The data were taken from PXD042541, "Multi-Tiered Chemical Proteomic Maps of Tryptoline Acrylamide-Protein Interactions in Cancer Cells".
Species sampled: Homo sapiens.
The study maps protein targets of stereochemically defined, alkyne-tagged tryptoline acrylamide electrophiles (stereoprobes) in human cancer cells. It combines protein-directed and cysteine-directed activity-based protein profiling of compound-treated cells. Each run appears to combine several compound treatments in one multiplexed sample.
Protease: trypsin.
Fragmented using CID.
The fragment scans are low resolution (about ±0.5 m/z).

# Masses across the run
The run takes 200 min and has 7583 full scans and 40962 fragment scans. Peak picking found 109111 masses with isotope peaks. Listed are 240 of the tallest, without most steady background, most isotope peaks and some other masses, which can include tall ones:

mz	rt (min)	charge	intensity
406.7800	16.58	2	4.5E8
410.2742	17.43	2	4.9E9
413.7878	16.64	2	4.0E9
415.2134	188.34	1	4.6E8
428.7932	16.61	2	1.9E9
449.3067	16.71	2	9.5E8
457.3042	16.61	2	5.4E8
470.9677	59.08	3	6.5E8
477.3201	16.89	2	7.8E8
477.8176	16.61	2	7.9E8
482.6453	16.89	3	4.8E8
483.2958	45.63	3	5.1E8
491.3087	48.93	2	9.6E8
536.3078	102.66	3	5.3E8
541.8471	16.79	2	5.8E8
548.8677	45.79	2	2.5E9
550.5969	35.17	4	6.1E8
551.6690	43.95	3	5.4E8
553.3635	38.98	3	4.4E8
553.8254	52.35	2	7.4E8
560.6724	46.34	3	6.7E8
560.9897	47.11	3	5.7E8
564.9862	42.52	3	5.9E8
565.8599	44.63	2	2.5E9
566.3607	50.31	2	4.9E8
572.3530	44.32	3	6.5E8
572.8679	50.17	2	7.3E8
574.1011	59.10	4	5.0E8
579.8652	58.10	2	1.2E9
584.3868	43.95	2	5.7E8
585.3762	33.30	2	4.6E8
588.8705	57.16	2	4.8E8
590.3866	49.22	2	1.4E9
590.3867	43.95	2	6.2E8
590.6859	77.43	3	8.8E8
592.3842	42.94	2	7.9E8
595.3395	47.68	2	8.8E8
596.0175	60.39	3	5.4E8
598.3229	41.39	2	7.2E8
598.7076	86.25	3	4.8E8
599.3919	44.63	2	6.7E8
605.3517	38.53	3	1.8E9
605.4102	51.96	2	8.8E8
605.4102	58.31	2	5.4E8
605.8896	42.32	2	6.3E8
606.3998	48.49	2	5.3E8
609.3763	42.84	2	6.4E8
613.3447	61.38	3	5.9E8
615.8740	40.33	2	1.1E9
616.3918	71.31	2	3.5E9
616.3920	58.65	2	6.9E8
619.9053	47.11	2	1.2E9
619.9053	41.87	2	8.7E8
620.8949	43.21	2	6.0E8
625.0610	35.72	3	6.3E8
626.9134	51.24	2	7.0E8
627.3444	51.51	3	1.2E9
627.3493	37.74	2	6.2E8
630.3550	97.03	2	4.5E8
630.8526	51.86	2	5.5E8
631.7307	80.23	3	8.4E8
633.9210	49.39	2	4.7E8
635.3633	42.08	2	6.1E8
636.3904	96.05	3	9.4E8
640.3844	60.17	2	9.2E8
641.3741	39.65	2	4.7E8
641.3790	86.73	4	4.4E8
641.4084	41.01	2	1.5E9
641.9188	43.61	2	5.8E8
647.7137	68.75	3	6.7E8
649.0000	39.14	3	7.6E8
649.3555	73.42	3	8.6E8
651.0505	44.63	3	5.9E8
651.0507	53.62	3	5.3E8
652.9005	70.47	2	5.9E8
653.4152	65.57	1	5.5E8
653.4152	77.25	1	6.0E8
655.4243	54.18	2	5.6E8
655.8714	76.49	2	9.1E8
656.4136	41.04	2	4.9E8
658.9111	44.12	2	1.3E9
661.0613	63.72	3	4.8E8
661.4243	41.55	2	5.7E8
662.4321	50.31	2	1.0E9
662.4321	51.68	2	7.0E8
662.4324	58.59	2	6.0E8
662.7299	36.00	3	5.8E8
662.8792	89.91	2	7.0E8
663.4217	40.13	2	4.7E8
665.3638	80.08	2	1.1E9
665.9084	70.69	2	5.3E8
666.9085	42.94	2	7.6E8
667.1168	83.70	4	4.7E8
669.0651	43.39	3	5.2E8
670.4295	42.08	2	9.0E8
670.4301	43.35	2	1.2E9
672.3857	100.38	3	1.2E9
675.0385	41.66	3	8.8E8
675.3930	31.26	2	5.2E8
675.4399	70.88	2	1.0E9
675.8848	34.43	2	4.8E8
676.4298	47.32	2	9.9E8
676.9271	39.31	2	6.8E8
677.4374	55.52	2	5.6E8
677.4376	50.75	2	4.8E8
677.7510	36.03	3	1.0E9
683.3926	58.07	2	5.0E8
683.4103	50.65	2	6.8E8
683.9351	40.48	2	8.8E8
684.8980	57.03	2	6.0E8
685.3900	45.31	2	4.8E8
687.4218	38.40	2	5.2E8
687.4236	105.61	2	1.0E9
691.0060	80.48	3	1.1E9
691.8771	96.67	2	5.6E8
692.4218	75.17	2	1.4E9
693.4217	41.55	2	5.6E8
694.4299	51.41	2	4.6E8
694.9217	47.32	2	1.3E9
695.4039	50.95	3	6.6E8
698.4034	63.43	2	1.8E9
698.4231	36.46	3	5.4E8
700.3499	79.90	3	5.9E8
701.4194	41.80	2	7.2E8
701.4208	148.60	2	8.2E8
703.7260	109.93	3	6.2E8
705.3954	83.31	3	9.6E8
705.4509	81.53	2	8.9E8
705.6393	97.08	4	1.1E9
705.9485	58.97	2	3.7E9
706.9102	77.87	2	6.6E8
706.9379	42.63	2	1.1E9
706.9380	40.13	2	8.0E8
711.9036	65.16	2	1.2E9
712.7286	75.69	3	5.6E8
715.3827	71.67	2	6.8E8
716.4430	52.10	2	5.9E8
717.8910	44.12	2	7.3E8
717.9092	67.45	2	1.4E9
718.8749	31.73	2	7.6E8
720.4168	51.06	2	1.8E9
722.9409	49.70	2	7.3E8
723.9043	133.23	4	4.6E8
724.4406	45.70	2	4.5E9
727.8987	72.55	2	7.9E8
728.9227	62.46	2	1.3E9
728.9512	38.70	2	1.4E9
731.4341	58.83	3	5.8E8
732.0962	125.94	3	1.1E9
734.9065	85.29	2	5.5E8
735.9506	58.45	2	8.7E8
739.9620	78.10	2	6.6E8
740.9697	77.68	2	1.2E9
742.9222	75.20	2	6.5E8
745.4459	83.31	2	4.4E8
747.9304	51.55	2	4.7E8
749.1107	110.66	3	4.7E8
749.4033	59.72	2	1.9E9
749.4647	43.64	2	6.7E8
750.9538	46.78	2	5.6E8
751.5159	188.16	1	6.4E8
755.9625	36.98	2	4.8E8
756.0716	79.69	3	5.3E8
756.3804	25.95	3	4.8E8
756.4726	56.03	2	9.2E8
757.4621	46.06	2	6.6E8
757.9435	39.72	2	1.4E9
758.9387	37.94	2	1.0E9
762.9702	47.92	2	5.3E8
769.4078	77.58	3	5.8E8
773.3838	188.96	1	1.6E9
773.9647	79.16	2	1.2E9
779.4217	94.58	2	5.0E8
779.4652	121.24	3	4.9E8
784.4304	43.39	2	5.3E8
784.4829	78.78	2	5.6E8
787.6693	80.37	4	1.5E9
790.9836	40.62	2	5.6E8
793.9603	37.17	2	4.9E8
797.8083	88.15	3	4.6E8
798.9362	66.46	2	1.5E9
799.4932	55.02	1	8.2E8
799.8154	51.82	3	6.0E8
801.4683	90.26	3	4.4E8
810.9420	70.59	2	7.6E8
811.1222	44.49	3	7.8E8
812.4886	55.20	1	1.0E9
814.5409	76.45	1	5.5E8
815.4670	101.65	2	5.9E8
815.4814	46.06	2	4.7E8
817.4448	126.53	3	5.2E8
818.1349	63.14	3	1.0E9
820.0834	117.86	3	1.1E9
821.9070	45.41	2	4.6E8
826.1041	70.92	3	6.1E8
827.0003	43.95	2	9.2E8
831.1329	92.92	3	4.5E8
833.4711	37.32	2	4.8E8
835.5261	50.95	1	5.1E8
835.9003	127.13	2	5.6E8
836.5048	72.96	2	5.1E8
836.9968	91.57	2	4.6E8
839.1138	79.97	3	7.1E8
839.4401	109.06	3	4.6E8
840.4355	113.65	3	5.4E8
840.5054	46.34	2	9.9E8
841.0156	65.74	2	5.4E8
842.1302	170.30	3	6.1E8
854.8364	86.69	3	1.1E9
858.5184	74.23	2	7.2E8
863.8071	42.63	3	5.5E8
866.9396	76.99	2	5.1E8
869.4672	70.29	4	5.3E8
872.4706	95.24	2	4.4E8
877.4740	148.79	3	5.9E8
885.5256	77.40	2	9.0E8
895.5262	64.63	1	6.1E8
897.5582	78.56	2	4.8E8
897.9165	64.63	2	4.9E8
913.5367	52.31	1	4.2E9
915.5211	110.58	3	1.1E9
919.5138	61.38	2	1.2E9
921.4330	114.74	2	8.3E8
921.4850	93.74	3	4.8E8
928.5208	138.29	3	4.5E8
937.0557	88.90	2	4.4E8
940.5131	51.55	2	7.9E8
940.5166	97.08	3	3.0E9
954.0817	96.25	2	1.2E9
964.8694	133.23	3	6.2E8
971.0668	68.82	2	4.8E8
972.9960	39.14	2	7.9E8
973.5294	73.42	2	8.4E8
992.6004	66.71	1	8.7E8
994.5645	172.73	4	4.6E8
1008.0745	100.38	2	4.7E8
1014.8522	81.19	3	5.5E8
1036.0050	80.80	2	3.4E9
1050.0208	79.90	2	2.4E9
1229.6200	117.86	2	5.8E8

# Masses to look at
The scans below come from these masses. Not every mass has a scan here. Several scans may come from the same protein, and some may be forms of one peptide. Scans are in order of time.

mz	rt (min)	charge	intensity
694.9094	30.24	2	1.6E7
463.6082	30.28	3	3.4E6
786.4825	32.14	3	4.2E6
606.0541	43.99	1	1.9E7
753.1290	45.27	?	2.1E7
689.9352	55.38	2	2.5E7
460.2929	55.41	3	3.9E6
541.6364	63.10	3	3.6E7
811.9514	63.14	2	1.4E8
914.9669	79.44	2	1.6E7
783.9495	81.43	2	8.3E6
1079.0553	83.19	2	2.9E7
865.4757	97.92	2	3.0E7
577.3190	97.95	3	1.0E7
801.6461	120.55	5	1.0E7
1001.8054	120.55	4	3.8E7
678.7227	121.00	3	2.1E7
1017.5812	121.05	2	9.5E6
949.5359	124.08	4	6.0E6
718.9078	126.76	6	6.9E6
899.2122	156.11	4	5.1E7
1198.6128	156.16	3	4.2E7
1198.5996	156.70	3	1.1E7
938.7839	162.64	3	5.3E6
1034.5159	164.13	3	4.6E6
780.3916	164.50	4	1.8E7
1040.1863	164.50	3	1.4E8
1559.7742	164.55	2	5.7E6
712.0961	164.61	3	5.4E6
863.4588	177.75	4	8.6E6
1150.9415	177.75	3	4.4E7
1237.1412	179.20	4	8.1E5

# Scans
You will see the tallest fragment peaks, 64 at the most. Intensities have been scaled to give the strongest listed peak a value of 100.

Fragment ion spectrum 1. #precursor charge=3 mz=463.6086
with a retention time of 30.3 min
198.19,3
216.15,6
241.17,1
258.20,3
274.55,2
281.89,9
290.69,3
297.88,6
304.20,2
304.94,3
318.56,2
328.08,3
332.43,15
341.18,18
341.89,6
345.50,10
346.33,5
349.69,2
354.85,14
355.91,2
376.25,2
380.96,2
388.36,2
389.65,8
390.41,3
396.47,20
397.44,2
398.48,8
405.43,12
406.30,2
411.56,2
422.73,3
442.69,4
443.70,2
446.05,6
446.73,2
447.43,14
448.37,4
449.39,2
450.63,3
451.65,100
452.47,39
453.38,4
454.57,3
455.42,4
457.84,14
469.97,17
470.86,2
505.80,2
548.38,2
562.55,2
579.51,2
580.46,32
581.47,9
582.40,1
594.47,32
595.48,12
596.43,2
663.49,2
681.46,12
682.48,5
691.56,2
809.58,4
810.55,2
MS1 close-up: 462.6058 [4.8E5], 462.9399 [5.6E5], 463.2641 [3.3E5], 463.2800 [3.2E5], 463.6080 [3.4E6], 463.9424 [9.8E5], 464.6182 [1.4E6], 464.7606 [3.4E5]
Explained peaks:
332.43	b4-H2O++
341.18	b4++
354.85	y3++
376.25	b1
396.47	b5-H2O++
398.48	y4++
405.43	b5++
447.43	b2
448.37	b2 isotope
451.65	y1
452.47	y1 isotope
457.84	prec-H2O+++
469.97	b6++
580.46	y2
581.47	y2 isotope
594.47	b3
595.48	b3 isotope
663.49	b4-H2O
681.46	b4
682.48	b4 isotope
809.58	b5
810.55	b5 isotope
Assignment: [+304.2071]-AAFSQEK[+304.2071] [confident, 99%]
Source protein: STE20/SPS1-related proline-alanine-rich protein kinase (STK39, Q9UEW8)

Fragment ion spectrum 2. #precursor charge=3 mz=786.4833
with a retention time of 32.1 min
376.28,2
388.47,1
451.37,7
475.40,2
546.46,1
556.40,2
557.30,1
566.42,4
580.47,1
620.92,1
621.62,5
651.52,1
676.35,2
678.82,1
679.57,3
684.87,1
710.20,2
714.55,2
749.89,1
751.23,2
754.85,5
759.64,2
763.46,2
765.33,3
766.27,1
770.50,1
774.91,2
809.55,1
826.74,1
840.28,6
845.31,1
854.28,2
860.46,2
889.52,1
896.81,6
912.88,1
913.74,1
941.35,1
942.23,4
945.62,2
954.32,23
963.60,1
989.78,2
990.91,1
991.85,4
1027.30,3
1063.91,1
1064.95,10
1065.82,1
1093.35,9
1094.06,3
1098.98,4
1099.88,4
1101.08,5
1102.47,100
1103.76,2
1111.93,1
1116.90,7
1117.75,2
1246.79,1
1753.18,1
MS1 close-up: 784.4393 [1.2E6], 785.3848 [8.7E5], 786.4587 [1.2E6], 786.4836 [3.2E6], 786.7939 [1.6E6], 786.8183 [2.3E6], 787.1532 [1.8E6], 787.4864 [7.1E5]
Explained peaks:
451.37	y1
556.40	y4++
566.42	y2
679.57	y3
759.64	b4
840.28	b9++
896.81	b10++
954.32	b11++ or y11-H2O++
Assignment: K[+304.2071]LNVTEQEK[+304.2071]IDK[+304.2071] [leaning, 80%] or [+304.2071]-KLNVTEQEK[+304.2071]IDK[+304.2071] [doubtful, 20%]
Source protein: Alpha-enolase (ENO1, P06733)

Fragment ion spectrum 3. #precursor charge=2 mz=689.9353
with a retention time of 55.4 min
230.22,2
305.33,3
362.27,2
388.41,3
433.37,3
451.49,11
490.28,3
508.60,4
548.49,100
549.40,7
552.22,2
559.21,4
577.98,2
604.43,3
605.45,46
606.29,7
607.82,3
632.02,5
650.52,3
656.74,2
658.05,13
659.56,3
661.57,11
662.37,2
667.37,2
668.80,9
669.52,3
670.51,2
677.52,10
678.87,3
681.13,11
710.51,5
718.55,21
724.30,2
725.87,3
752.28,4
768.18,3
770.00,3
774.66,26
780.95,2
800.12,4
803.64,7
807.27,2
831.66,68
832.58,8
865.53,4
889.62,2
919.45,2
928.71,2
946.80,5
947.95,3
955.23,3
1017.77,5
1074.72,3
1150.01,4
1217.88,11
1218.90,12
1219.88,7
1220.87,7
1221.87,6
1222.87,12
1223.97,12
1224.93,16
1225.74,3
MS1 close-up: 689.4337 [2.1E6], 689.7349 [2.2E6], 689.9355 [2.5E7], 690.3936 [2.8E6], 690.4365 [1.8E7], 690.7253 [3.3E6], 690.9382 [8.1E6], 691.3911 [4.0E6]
Explained peaks:
362.27	b1
433.37	b2
451.49	y1
490.28	b3
548.49	y2
549.40	y2 isotope
605.45	b4
606.29	b4 isotope
661.57	y3
681.13	prec-H2O++
718.55	b5
774.66	y4
803.64	a6
831.66	b6
832.58	b6 isotope
889.62	y5
946.80	y6
947.95	y6 isotope
1017.77	y7
Assignment: [+304.2071]-GAGDLLPK[+304.2071] [confident, 99%]
Source protein: Elongin-A (ELOA, Q14241)

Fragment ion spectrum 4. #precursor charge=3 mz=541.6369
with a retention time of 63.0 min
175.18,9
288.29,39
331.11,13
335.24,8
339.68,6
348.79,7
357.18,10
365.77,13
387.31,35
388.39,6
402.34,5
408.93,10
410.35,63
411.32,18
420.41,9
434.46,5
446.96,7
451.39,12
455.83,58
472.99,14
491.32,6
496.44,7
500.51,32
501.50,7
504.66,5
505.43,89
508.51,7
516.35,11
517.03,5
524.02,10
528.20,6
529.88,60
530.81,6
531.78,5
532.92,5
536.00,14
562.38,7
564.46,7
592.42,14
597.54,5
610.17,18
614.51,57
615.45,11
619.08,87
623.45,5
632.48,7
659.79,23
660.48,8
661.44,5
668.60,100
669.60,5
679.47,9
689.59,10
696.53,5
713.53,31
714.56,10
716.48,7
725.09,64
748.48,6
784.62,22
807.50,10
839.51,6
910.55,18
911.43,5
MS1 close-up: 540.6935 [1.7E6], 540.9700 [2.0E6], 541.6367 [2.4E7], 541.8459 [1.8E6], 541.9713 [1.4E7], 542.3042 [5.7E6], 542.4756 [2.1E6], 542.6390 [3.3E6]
Explained peaks:
175.18	y1
288.29	y2
357.18	y6++
387.31	y3
388.39	y3 isotope
420.41	b5++
434.46	b1
455.83	b6++
472.99	y8++
496.44	b7-H2O++
500.51	y4
501.50	y4 isotope
505.43	b2 or b7++
516.35	y9++
536.00	prec-H2O+++
562.38	b8++
564.46	a3
592.42	b3
597.54	y5-NH3
610.17	b9-H2O++
614.51	y5
615.45	y5 isotope
619.08	b9++
668.60	b10++
679.47	b4
696.53	y6-NH3
713.53	y6
714.56	y6 isotope
725.09	b11++
784.62	y7
839.51	b5
910.55	b6
911.43	b6 isotope
Assignment: [+304.2071]-EASSC[+57.0215]AVNLVLR [confident, 99%]
Source protein: STE20/SPS1-related proline-alanine-rich protein kinase (STK39, Q9UEW8)

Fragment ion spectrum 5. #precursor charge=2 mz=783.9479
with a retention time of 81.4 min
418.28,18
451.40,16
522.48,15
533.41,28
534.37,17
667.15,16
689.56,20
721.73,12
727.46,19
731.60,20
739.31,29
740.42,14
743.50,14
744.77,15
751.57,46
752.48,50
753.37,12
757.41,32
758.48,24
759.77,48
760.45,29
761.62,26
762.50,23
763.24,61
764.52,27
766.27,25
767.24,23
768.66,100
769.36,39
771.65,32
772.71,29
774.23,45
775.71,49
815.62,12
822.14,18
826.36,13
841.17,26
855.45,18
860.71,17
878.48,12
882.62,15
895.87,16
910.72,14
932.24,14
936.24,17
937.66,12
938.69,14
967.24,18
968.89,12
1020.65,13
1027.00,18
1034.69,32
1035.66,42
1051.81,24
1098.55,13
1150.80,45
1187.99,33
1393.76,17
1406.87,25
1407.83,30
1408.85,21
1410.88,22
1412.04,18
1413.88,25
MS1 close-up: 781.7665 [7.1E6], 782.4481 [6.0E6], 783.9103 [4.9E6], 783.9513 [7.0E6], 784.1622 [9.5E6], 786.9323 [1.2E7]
Explained peaks:
418.28	y3 or b1
533.41	b2
757.41	b4-NH3
937.66	b5
1034.69	y8
Assignment: [+304.2071]-LDQIYLVNER [fairly confident, 85%]
Source protein: E1A-binding protein p400 (EP400, Q96L91)

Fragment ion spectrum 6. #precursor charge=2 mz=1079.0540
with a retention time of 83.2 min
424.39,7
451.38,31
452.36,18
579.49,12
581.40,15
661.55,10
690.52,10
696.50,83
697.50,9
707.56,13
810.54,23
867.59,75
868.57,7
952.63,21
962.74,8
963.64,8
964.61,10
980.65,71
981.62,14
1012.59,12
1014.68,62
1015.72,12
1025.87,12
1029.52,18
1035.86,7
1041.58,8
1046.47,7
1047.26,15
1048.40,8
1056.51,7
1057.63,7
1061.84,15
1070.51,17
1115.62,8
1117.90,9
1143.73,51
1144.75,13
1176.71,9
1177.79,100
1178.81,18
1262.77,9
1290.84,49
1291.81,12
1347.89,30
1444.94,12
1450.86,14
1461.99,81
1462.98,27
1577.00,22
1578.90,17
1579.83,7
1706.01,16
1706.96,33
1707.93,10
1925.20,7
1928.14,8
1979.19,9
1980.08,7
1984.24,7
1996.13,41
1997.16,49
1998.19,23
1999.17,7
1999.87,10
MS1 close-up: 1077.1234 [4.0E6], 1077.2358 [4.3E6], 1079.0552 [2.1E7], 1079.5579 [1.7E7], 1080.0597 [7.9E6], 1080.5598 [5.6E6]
Explained peaks:
424.39	a1
451.38	y1
579.49	y2
581.40	b2
690.52	y3-NH3
696.50	b3
697.50	b3 isotope
707.56	y3
810.54	b4
867.59	y4 or b5
952.63	a6
962.74	b6-H2O
980.65	b6
981.62	b6 isotope
1014.68	y5
1015.72	y5 isotope
1070.51	prec-H2O++
1115.62	a7
1143.73	b7
1144.75	b7 isotope
1177.79	y6
1178.81	y6 isotope
1262.77	a8
1290.84	y7
1291.81	y7 isotope
1347.89	y8
1444.94	y9-NH3
1450.86	b9
1461.99	y9
1462.98	y9 isotope
1577.00	y10
1578.90	b10
1579.83	b10 isotope
1706.01	y11
1706.96	b11
1707.93	b11 isotope
Assignment: [+304.2071]-FEDNGIYFC[+57.0215]QQK[+304.2071] [confident, 99%]
Source protein: B-cell antigen receptor complex-associated protein beta chain (CD79B, P40259)

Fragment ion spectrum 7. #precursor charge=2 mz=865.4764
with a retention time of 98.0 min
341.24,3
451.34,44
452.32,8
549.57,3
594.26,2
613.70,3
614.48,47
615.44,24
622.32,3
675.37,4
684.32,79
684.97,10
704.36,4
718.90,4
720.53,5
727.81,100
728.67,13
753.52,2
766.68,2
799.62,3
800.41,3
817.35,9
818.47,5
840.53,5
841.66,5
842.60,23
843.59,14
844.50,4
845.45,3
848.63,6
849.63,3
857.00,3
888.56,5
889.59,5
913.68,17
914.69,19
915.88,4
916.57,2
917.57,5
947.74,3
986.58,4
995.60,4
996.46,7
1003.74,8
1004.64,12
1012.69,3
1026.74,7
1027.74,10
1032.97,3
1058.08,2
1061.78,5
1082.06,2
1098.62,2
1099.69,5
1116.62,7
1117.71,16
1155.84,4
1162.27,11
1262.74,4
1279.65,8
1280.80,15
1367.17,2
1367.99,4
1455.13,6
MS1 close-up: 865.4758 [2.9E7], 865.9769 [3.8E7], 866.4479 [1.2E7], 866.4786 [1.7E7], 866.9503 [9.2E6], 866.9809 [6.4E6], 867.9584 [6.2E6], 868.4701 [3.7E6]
Explained peaks:
451.34	y1
452.32	y1 isotope
614.48	y2
615.44	y2 isotope
684.32	y9++
704.36	b6
727.81	y3 or y10++
799.62	b7-H2O
800.41	b7-NH3
817.35	b7
818.47	b7 isotope
842.60	y4
843.59	y4 isotope
888.56	b8
913.68	y5
986.58	b9-NH3
1003.74	b9
1026.74	y6
1098.62	b10-H2O
1099.69	b10-NH3
1116.62	b10
1262.74	b11-NH3
1279.65	b11
Assignment: YISPDQLADLYK[+304.2071] [confident, 99%]
Source protein: Alpha-enolase (ENO1, P06733)

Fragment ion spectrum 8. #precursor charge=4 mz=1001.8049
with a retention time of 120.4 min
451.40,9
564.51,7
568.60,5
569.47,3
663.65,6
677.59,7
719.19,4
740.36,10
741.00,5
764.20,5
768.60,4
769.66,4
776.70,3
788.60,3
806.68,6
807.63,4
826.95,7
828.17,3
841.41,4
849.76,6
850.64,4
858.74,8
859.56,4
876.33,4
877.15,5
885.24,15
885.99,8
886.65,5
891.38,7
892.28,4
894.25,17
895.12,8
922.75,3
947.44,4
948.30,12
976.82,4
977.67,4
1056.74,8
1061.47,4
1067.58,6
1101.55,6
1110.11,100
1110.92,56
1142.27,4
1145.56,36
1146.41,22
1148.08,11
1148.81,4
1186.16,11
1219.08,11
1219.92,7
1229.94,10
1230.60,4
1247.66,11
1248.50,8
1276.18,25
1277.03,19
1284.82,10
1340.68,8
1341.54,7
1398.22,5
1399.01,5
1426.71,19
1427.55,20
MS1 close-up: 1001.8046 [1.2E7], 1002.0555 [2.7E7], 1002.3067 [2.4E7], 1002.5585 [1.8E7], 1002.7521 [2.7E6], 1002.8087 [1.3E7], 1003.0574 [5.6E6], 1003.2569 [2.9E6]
Explained peaks:
451.40	y1
564.51	y2
677.59	y3
740.36	y14+++ or a4
768.60	b4
788.60	y4-H2O
806.68	y4
807.63	y4 isotope
894.25	b15++ or y19+++
976.82	y6
1110.11	y14++ or b26+++
1145.56	y15++
1219.08	y16++
1247.66	y17++
1276.18	y18++
1426.71	y21++ or a11
Assignment: YGK[+304.2071]DATNVGDEGGFAPNILENK[+304.2071]EGLELLK[+304.2071] [confident, 99%]
Source protein: Alpha-enolase (ENO1, P06733)

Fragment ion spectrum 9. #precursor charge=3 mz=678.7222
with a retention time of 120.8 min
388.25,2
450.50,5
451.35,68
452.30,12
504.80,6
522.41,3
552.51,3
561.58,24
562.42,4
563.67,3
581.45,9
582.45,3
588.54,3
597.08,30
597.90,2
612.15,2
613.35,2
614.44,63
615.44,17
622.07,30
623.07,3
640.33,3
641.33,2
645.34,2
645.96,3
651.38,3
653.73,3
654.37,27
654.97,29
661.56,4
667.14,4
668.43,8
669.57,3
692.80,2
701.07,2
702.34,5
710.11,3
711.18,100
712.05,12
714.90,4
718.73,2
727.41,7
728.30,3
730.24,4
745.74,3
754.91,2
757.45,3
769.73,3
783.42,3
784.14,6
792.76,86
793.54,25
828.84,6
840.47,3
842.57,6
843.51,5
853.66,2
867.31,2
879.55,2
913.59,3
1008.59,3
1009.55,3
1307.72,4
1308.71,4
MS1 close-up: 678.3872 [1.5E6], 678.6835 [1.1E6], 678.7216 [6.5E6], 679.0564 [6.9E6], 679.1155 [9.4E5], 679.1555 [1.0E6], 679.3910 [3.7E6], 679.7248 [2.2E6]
Against scan 7, the neutral mass is about 304.21 Da heavier. The peaks in common include scan 7's y1, y2, y4 and y5. Shifted by that mass: scan 7's b6 to 1008.59, b9 to 1307.72.
Explained peaks:
451.35	y1
452.30	y1 isotope
561.58	b7++
581.45	b2
582.45	b2 isotope
597.08	b8++
614.44	y2
615.44	y2 isotope
654.37	b9++
668.43	b3
669.57	b3 isotope
711.18	b10++
792.76	b11++
842.57	y4
913.59	y5
1008.59	b6
1307.72	b9
1308.71	b9 isotope
Assignment: [+304.2071]-YISPDQLADLYK[+304.2071] [confident, 99%]
Source protein: Alpha-enolase (ENO1, P06733)

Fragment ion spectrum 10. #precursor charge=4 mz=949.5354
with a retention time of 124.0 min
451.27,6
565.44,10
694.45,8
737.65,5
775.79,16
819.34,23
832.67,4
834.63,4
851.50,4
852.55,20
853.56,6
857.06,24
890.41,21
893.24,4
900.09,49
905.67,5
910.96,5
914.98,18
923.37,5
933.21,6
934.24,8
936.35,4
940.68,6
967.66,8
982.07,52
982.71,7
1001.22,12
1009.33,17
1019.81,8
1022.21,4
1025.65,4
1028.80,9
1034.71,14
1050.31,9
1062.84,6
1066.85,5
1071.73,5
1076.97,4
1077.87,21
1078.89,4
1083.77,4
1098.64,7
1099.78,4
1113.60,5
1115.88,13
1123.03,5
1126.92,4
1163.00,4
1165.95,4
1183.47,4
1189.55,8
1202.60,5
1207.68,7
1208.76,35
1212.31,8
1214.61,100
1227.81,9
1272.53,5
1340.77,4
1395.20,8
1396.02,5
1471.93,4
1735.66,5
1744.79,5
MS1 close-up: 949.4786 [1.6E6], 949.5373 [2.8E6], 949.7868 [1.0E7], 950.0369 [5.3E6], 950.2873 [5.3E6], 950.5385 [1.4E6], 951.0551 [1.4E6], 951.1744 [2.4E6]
Explained peaks:
451.27	y1
565.44	y2
694.45	y3
775.79	b12+++ or b8++
819.34	b13+++
832.67	b9++
852.55	y5
853.56	y5 isotope
857.06	b14+++
890.41	b10++
900.09	b15+++
967.66	y6
982.07	b17+++
1001.22	b18+++
1009.33	y12++
1034.71	b19+++
1066.85	y13++
1077.87	b20+++
1098.64	y7
1099.78	y7 isotope
1115.88	b21+++
1163.00	b12++
1227.81	y8 or b13++
1340.77	y9
Assignment: [+304.2071]-LNVTEQEK[+304.2071]IDK[+304.2071]LMIEMDGTENK[+304.2071] [confident, 99%]
Source protein: Alpha-enolase (ENO1, P06733)

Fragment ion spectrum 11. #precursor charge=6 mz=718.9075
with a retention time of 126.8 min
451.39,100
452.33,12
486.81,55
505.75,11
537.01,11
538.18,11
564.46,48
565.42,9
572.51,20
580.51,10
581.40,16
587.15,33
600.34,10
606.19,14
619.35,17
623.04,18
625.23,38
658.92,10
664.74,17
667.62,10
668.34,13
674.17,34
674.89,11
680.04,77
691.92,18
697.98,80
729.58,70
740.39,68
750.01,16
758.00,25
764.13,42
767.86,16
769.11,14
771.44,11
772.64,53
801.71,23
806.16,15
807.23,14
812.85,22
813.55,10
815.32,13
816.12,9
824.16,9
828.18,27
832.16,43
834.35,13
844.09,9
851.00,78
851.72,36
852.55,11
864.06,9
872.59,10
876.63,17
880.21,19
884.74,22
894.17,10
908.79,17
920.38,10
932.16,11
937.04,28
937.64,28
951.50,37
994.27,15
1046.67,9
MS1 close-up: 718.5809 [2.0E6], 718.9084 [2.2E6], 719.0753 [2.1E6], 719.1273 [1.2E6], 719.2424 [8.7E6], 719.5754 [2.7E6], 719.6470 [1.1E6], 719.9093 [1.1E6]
Explained peaks:
451.39	y1
452.33	y1 isotope
537.01	b4++
564.46	y2
565.42	y2 isotope
572.51	b5++
623.04	b6++
680.04	b7++
729.58	b8++
740.39	y14+++
764.13	y15+++
832.16	y17+++
851.00	y18+++
880.21	b11++
937.04	b13++
951.50	y21+++
Assignment: [+304.2071]-YGK[+304.2071]DATNVGDEGGFAPNILENK[+304.2071]EGLELLK[+304.2071] [confident, 99%]
Source protein: Alpha-enolase (ENO1, P06733)

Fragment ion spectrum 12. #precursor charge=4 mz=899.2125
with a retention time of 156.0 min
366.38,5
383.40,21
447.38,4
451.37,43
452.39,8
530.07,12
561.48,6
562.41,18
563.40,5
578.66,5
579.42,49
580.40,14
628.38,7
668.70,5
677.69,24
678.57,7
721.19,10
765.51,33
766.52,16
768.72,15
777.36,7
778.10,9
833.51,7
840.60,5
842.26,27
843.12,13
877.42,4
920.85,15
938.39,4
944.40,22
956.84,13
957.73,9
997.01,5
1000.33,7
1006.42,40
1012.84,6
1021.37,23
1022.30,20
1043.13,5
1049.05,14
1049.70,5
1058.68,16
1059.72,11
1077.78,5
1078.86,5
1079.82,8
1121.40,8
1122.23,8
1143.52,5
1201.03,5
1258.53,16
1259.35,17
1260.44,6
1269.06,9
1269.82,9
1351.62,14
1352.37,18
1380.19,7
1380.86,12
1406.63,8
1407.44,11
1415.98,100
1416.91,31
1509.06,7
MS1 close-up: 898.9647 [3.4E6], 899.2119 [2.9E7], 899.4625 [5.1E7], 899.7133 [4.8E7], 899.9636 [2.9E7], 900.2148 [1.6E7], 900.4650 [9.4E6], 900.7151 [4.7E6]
Explained peaks:
383.40	y3++
447.38	y5++
451.37	y1
452.39	y1 isotope
530.07	b6++
561.48	y2-H2O
562.41	y2-NH3
563.40	y2-NH3 isotope
578.66	b7++
579.42	y2
580.40	y2 isotope
677.69	b9++
721.19	b10++
765.51	y3
766.52	y3 isotope
842.26	b12++
877.42	b5-H2O
956.84	y13++
1021.37	y14++ or b15++
1058.68	b6
1059.72	b6 isotope
1077.78	y15++
1121.40	y16++
1258.53	b19++
1269.06	y19++
1351.62	b20++
Assignment: SFIK[+304.2071]DYPVVSIEDPFDQDDWGAWQK[+304.2071] [confident, 99%]
Source protein: Alpha-enolase (ENO1, P06733)

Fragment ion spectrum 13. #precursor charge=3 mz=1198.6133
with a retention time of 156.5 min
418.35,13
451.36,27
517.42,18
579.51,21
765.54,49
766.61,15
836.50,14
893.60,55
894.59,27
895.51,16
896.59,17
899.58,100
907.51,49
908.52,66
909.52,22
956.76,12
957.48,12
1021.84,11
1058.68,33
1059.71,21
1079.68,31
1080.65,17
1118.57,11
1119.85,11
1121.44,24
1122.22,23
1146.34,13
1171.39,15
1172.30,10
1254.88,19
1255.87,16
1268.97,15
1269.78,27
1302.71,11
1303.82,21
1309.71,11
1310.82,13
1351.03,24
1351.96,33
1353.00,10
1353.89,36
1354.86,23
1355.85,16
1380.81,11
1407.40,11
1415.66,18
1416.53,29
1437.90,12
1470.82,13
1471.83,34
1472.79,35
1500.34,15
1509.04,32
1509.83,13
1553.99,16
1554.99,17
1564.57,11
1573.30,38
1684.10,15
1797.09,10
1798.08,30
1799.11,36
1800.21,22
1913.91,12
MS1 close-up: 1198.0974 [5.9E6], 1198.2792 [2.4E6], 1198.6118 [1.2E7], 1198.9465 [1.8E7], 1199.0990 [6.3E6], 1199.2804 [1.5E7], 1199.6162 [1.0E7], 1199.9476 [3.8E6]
The same neutral mass as scan 12, at another charge. Recurring here: scan 12's b6, y1, y2, y3, y13++, y16++ and y19++.
Explained peaks:
451.36	y1
579.51	y2
765.54	y3
766.61	y3 isotope
836.50	y4
893.60	y5
894.59	y5 isotope
956.76	y13++
1021.84	b15++
1058.68	b6
1059.71	b6 isotope
1079.68	y6
1080.65	y6 isotope
1121.44	y16++
1254.88	b8
1255.87	b8 isotope
1268.97	y19++
1309.71	y8
1351.03	b20++
1353.89	b9
1354.86	b9 isotope
1415.66	b22++
1437.90	y9
1553.99	b11
1554.99	b11 isotope
1798.08	b13
1799.11	b13 isotope
Assignment: SFIK[+304.2071]DYPVVSIEDPFDQDDWGAWQK[+304.2071] [confident, 99%]
Source protein: Alpha-enolase (ENO1, P06733)

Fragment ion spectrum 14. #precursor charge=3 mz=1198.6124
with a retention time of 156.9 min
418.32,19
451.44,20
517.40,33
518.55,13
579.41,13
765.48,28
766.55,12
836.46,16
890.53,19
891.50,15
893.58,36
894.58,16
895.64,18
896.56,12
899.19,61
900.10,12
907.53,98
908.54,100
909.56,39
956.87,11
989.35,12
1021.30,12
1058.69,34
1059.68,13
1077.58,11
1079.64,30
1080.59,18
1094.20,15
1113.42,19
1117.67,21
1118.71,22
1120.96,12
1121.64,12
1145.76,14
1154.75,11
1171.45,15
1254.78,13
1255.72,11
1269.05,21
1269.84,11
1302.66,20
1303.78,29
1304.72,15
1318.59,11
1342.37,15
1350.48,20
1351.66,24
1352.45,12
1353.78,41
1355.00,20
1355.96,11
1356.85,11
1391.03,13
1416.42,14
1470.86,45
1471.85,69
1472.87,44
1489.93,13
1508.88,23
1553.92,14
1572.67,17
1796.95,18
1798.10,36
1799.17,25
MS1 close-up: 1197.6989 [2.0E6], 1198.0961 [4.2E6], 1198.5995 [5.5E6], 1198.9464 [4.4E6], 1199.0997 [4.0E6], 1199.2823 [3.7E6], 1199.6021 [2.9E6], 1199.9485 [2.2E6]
The same precursor as scan 13 and at about the same time. Recurring here: scan 13's y1, y2, y3, y4, y5, y6, y13++ and y19++.
Explained peaks:
451.44	y1
579.41	y2
765.48	y3
766.55	y3 isotope
836.46	y4
893.58	y5
894.58	y5 isotope
895.64	b5
896.56	b5 isotope
899.19	y12++
956.87	y13++
1021.30	y14++
1058.69	b6
1059.68	b6 isotope
1077.58	y15++
1079.64	y6
1080.59	y6 isotope
1120.96	y23+++ or y16++
1254.78	b8
1255.72	b8 isotope
1269.05	y19++
1342.37	b20-H2O++
1350.48	y20++
1353.78	b9
1553.92	b11
1572.67	b24++
1796.95	y12
1798.10	b13
1799.17	b13 isotope
Assignment: SFIK[+304.2071]DYPVVSIEDPFDQDDWGAWQK[+304.2071] [confident, 99%]
Source protein: Alpha-enolase (ENO1, P06733)

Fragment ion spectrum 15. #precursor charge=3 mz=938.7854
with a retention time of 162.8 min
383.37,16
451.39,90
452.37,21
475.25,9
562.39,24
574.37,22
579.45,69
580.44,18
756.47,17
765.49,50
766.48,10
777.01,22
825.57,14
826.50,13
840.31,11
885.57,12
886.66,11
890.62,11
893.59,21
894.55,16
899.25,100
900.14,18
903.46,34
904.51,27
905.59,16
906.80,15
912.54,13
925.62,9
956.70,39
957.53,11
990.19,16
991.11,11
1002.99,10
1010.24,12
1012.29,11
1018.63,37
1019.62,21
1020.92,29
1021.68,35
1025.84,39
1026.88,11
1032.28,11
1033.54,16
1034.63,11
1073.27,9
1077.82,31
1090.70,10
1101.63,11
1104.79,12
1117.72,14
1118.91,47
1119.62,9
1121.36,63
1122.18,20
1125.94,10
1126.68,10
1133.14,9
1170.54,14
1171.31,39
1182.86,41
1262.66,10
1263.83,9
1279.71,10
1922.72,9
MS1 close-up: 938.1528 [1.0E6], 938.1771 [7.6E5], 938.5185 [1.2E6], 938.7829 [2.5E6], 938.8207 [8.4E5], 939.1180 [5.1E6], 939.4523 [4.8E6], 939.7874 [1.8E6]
Compared with scan 14, this peptide measures about 779.48 Da lighter. Shared peaks include scan 14's y1, y2, y3, y5, y12++, y13++, y14++ and y15++. Shifted by that mass, divided by the ion's charge: that scan's b8 to 475.25 (b4 here), b9 to 574.37 (b5 here), b13 to 1018.63 (b9 here), b24++ to 1182.86 (b20++ here).
Explained peaks:
383.37	y3++
451.39	y1
452.37	y1 isotope
475.25	b4
562.39	y2-NH3
574.37	b5
579.45	y2
580.44	y2 isotope
756.47	b7-H2O
765.49	y3
766.48	y3 isotope
777.01	y10++
885.57	b8-H2O
893.59	y5
899.25	y12++
903.46	b8
956.70	y13++
990.19	b17++
1018.63	b9
1019.62	b9 isotope
1020.92	y14++
1025.84	b18++
1077.82	y15++
1118.91	b19++
1121.36	y16++
1170.54	y17++
1182.86	b20++
1262.66	b11
1263.83	b11 isotope
Assignment: DYPVVSIEDPFDQDDWGAWQK[+304.2071] [confident, 99%]
Source protein: Alpha-enolase (ENO1, P06733)

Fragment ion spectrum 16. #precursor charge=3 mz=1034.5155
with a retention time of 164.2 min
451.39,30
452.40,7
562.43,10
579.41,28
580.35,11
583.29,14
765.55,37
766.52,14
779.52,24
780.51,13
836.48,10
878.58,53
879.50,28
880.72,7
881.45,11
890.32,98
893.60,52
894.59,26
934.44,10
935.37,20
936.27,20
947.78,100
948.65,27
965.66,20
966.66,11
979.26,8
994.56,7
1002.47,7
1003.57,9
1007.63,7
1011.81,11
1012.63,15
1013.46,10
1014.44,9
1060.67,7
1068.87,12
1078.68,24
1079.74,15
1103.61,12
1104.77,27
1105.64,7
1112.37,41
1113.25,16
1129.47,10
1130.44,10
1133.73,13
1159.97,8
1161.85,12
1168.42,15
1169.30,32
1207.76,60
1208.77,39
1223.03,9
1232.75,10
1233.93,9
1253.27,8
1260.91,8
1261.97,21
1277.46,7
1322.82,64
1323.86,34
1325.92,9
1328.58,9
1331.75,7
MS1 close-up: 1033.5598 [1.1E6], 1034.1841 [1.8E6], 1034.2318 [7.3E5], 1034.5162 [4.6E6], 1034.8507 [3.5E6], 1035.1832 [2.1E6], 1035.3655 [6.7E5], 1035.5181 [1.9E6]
Compared with scan 15, the neutral mass is about 287.19 Da heavier. The peaks in common include that scan's y1, y2, y3 and y5. Shifted by that mass, divided by the ion's charge: scan 15's b17++ to 1133.73, b18++ to 1169.30.
Explained peaks:
451.39	y1
452.40	y1 isotope
562.43	y2-NH3
579.41	y2
580.35	y2 isotope
583.29	b2
765.55	y3
766.52	y3 isotope
779.52	b4
780.51	b4 isotope
836.48	y4
878.58	b5
879.50	b5 isotope
890.32	y12++
893.60	y5
894.59	y5 isotope
947.78	y13++
965.66	b6
966.66	b6 isotope
1078.68	b7
1103.61	y16-H2O++
1112.37	y16++
1133.73	b17++
1159.97	b18-H2O++
1169.30	b18++
1207.76	b8
1208.77	b8 isotope
1253.27	b19-H2O++
1322.82	b9
1323.86	b9 isotope
Assignment: [+304.2071]-DYPVVSIEDPFDQ[-17.0265]DDWGAWQK[+304.2071] [leaning, 65%]
Source protein: Alpha-enolase (ENO1, P06733), if the peptide is right

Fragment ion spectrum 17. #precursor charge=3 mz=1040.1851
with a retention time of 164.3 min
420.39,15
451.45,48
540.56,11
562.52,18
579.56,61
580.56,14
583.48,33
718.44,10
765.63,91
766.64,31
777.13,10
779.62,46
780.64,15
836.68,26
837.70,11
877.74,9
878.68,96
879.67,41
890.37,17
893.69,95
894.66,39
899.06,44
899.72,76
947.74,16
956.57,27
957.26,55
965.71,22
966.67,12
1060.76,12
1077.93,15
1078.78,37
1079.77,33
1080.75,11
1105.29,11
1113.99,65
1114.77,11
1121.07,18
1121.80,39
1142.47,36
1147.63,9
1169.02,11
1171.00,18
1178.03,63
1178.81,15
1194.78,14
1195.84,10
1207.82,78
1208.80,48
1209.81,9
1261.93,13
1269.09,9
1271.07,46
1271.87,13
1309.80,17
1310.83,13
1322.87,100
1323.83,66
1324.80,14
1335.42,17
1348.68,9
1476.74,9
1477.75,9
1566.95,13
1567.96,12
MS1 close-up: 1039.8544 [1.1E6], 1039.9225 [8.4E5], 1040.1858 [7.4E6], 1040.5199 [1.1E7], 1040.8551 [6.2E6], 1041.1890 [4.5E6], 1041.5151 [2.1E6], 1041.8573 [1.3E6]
Against scan 15, the neutral mass is about 304.20 Da heavier. The peaks in common include scan 15's y3, y5, y10++, y12++, y13++, y15++, y16++ and y17++. Shifted by that mass: that scan's b4 to 779.62, b5 to 878.68, b8 to 1207.82, b9 to 1322.87, b11 to 1566.95.
Explained peaks:
420.39	b1
451.45	y1
562.52	y2-NH3
579.56	y2
580.56	y2 isotope
583.48	b2
765.63	y3
766.64	y3 isotope
777.13	y10++
779.62	b4
780.64	b4 isotope
836.68	y4
837.70	y4 isotope
878.68	b5
879.67	b5 isotope
893.69	y5
894.66	y5 isotope
899.06	y12++
947.74	y13-H2O++ or b6-H2O
956.57	y13++
965.71	b6
966.67	b6 isotope
1060.76	b7-H2O
1077.93	y15++
1078.78	b7
1079.77	y6
1080.75	y6 isotope
1113.99	b16++
1121.07	y16++
1142.47	b17++
1171.00	y17++
1178.03	b18++
1194.78	y7
1195.84	y7 isotope
1207.82	b8
1208.80	b8 isotope
1261.93	b19-H2O++
1269.09	y19++
1271.07	b19++
1309.80	y8
1310.83	y8 isotope
1322.87	b9
1323.83	b9 isotope
1566.95	b11
1567.96	b11 isotope
Assignment: [+304.2071]-DYPVVSIEDPFDQDDWGAWQK[+304.2071] [confident, 99%]
Source protein: Alpha-enolase (ENO1, P06733)

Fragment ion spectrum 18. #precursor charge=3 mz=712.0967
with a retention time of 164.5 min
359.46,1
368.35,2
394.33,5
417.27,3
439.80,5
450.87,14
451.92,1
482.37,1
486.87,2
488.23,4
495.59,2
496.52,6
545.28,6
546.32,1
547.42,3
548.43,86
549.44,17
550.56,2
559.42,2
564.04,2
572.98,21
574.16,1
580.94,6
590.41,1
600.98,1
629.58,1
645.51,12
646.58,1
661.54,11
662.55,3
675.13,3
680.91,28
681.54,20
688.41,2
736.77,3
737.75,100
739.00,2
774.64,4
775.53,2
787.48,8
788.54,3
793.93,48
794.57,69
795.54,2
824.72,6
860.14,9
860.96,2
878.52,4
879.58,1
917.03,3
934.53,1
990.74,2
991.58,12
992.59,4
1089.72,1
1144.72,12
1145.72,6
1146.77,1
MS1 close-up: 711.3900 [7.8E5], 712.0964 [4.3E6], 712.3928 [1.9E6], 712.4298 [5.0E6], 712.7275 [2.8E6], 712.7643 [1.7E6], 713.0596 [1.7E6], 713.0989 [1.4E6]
Explained peaks:
486.87	b7-H2O++
545.28	b8++
548.43	y2
549.44	y2 isotope
572.98	y8++
580.94	b9++
645.51	b10++
661.54	y3
662.55	y3 isotope
680.91	b11++
737.75	b12++
774.64	y4
775.53	y4 isotope
793.93	b13++
990.74	b7
1144.72	y8
1145.72	y8 isotope
Assignment: [+304.2071]-DIADVTAVAEAILPK[+304.2071] [confident, 99%]
Source protein: E1A-binding protein p400 (EP400, Q96L91)

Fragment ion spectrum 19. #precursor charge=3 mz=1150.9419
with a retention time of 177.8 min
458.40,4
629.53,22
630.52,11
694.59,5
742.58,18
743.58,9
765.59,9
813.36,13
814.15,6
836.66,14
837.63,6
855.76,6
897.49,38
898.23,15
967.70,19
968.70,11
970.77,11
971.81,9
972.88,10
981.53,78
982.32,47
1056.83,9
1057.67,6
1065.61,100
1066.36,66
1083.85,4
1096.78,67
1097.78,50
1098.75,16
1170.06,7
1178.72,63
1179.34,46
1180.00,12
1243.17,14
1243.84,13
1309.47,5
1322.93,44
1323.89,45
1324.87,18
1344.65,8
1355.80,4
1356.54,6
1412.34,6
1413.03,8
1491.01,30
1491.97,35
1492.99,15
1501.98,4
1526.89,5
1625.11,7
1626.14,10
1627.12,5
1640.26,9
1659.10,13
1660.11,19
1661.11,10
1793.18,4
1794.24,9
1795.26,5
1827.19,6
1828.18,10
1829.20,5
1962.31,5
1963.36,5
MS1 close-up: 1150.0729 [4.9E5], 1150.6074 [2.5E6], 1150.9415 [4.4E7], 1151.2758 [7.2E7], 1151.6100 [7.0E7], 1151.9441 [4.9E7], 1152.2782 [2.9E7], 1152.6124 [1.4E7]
Explained peaks:
458.40	y4
629.53	y6
630.52	y6 isotope
694.59	b3
742.58	y7
743.58	y7 isotope
765.59	b4
813.36	y14++
836.66	b5
855.76	y8
967.70	b6
968.70	b6 isotope
970.77	y9
981.53	y18++
1083.85	y10
1096.78	b7
1097.78	b7 isotope
1322.93	b9
1323.89	b9 isotope
1491.01	b11
1625.11	y14
1659.10	b13
1793.18	y16
1827.19	b15
Assignment: [+304.2071]-EFLAAMEPEPAPAPAPEEWLDILGNGLLR [confident, 99%]
Source protein: Peptidyl-prolyl cis-trans isomerase FKBP8 (FKBP8, Q14318)

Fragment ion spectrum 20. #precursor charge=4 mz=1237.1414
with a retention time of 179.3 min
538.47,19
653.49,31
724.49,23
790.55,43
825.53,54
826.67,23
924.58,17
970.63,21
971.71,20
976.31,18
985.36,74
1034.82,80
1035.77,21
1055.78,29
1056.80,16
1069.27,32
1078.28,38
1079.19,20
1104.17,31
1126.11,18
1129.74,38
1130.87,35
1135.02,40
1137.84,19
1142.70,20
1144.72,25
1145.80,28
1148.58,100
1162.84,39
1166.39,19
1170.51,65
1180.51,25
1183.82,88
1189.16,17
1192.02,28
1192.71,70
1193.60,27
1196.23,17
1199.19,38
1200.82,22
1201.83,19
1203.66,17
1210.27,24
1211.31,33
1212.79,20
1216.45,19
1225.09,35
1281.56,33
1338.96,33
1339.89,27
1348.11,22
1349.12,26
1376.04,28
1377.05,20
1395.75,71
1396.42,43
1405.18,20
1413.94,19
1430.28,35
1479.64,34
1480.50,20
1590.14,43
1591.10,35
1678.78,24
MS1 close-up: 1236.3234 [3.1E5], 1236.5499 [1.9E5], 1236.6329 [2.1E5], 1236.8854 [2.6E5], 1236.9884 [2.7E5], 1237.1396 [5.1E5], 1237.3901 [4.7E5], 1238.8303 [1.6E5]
Explained peaks:
538.47	y2
653.49	y3
724.49	y4
790.55	b4
825.53	y5
826.67	y5 isotope
924.58	y6
985.36	y16++
1034.82	y17++
1055.78	y7
1056.80	y7 isotope
1078.28	y18++
1129.74	b7
1130.87	b7 isotope
1192.02	y20++
1200.82	a8
1281.56	b20++
1338.96	b21++
1348.11	y23++
1376.04	b9
1377.05	b9 isotope
1405.18	y24++
1413.94	y11
1479.64	b24-H2O++
1590.14	b11
1591.10	b11 isotope
Assignment: [+304.2071]-VQEEPELVFTLGDC[+57.0215]DVIQALDLSVPLMDVGETAMVTADSK[+304.2071] via the M+2 peak [fairly confident, 85%]
Source protein: Peptidyl-prolyl cis-trans isomerase FKBP8 (FKBP8, Q14318)

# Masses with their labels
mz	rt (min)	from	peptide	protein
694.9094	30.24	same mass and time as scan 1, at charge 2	[+304.2071]-AAFSQEK[+304.2071]	STK39
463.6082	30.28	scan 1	[+304.2071]-AAFSQEK[+304.2071]	STK39
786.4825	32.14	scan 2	K[+304.2071]LNVTEQEK[+304.2071]IDK[+304.2071] (site uncertain)	ENO1
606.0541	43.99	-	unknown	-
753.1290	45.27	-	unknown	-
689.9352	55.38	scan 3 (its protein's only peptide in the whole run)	[+304.2071]-GAGDLLPK[+304.2071]	ELOA (rests on one peptide)
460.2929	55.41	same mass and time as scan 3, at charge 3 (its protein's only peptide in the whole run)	[+304.2071]-GAGDLLPK[+304.2071]	ELOA (rests on one peptide)
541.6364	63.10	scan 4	[+304.2071]-EASSC[+57.0215]AVNLVLR	STK39
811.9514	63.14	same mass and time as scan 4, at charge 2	[+304.2071]-EASSC[+57.0215]AVNLVLR	STK39
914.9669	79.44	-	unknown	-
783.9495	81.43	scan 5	[+304.2071]-LDQIYLVNER	EP400
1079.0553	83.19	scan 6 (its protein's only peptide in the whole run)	[+304.2071]-FEDNGIYFC[+57.0215]QQK[+304.2071]	CD79B (rests on one peptide)
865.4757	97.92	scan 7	YISPDQLADLYK[+304.2071]	ENO1
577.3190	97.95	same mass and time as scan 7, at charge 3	YISPDQLADLYK[+304.2071]	ENO1
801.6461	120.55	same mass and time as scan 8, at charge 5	YGK[+304.2071]DATNVGDEGGFAPNILENK[+304.2071]EGLELLK[+304.2071]	ENO1
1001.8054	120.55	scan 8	YGK[+304.2071]DATNVGDEGGFAPNILENK[+304.2071]EGLELLK[+304.2071]	ENO1
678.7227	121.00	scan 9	[+304.2071]-YISPDQLADLYK[+304.2071]	ENO1
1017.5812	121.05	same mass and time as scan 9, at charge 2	[+304.2071]-YISPDQLADLYK[+304.2071]	ENO1
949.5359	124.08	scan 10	[+304.2071]-LNVTEQEK[+304.2071]IDK[+304.2071]LMIEMDGTENK[+304.2071]	ENO1
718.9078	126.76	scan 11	[+304.2071]-YGK[+304.2071]DATNVGDEGGFAPNILENK[+304.2071]EGLELLK[+304.2071]	ENO1
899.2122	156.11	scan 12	SFIK[+304.2071]DYPVVSIEDPFDQDDWGAWQK[+304.2071]	ENO1
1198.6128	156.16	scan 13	SFIK[+304.2071]DYPVVSIEDPFDQDDWGAWQK[+304.2071]	ENO1
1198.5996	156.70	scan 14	SFIK[+304.2071]DYPVVSIEDPFDQDDWGAWQK[+304.2071]	ENO1
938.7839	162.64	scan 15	DYPVVSIEDPFDQDDWGAWQK[+304.2071]	ENO1
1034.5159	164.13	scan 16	[+304.2071]-DYPVVSIEDPFDQ[-17.0265]DDWGAWQK[+304.2071] (uncertain)	ENO1, if the peptide is right
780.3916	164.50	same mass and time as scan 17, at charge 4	[+304.2071]-DYPVVSIEDPFDQDDWGAWQK[+304.2071]	ENO1
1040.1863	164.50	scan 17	[+304.2071]-DYPVVSIEDPFDQDDWGAWQK[+304.2071]	ENO1
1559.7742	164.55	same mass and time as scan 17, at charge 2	[+304.2071]-DYPVVSIEDPFDQDDWGAWQK[+304.2071]	ENO1
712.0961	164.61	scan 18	[+304.2071]-DIADVTAVAEAILPK[+304.2071]	EP400
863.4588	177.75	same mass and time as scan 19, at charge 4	[+304.2071]-EFLAAMEPEPAPAPAPEEWLDILGNGLLR	FKBP8
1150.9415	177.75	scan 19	[+304.2071]-EFLAAMEPEPAPAPAPEEWLDILGNGLLR	FKBP8
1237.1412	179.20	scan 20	[+304.2071]-VQEEPELVFTLGDC[+57.0215]DVIQALDLSVPLMDVGETAMVTADSK[+304.2071] via the M+2 peak	FKBP8

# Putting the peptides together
- Scans 1 and 4: 2 peptides of STE20/SPS1-related proline-alanine-rich protein kinase (STK39, Q9UEW8). These scans cover residues 398-404 and 446-457 of its 545 residues.
- Scans 2, 7, 8, 9, 10, 11, 12, 13, 14, 15 and 17: 6 peptides of Alpha-enolase (ENO1, P06733). These scans cover residues 81-103, 200-228 and 270-306 of its 434 residues. Scan 16 may belong here too.
- Scans 5 and 18: 2 peptides of E1A-binding protein p400 (EP400, Q96L91). These scans cover residues 1056-1070 and 1750-1759 of its 3159 residues.
- Scans 19 and 20: 2 peptides of Peptidyl-prolyl cis-trans isomerase FKBP8 (FKBP8, Q14318). These scans cover residues 75-103 and 137-176 of its 412 residues.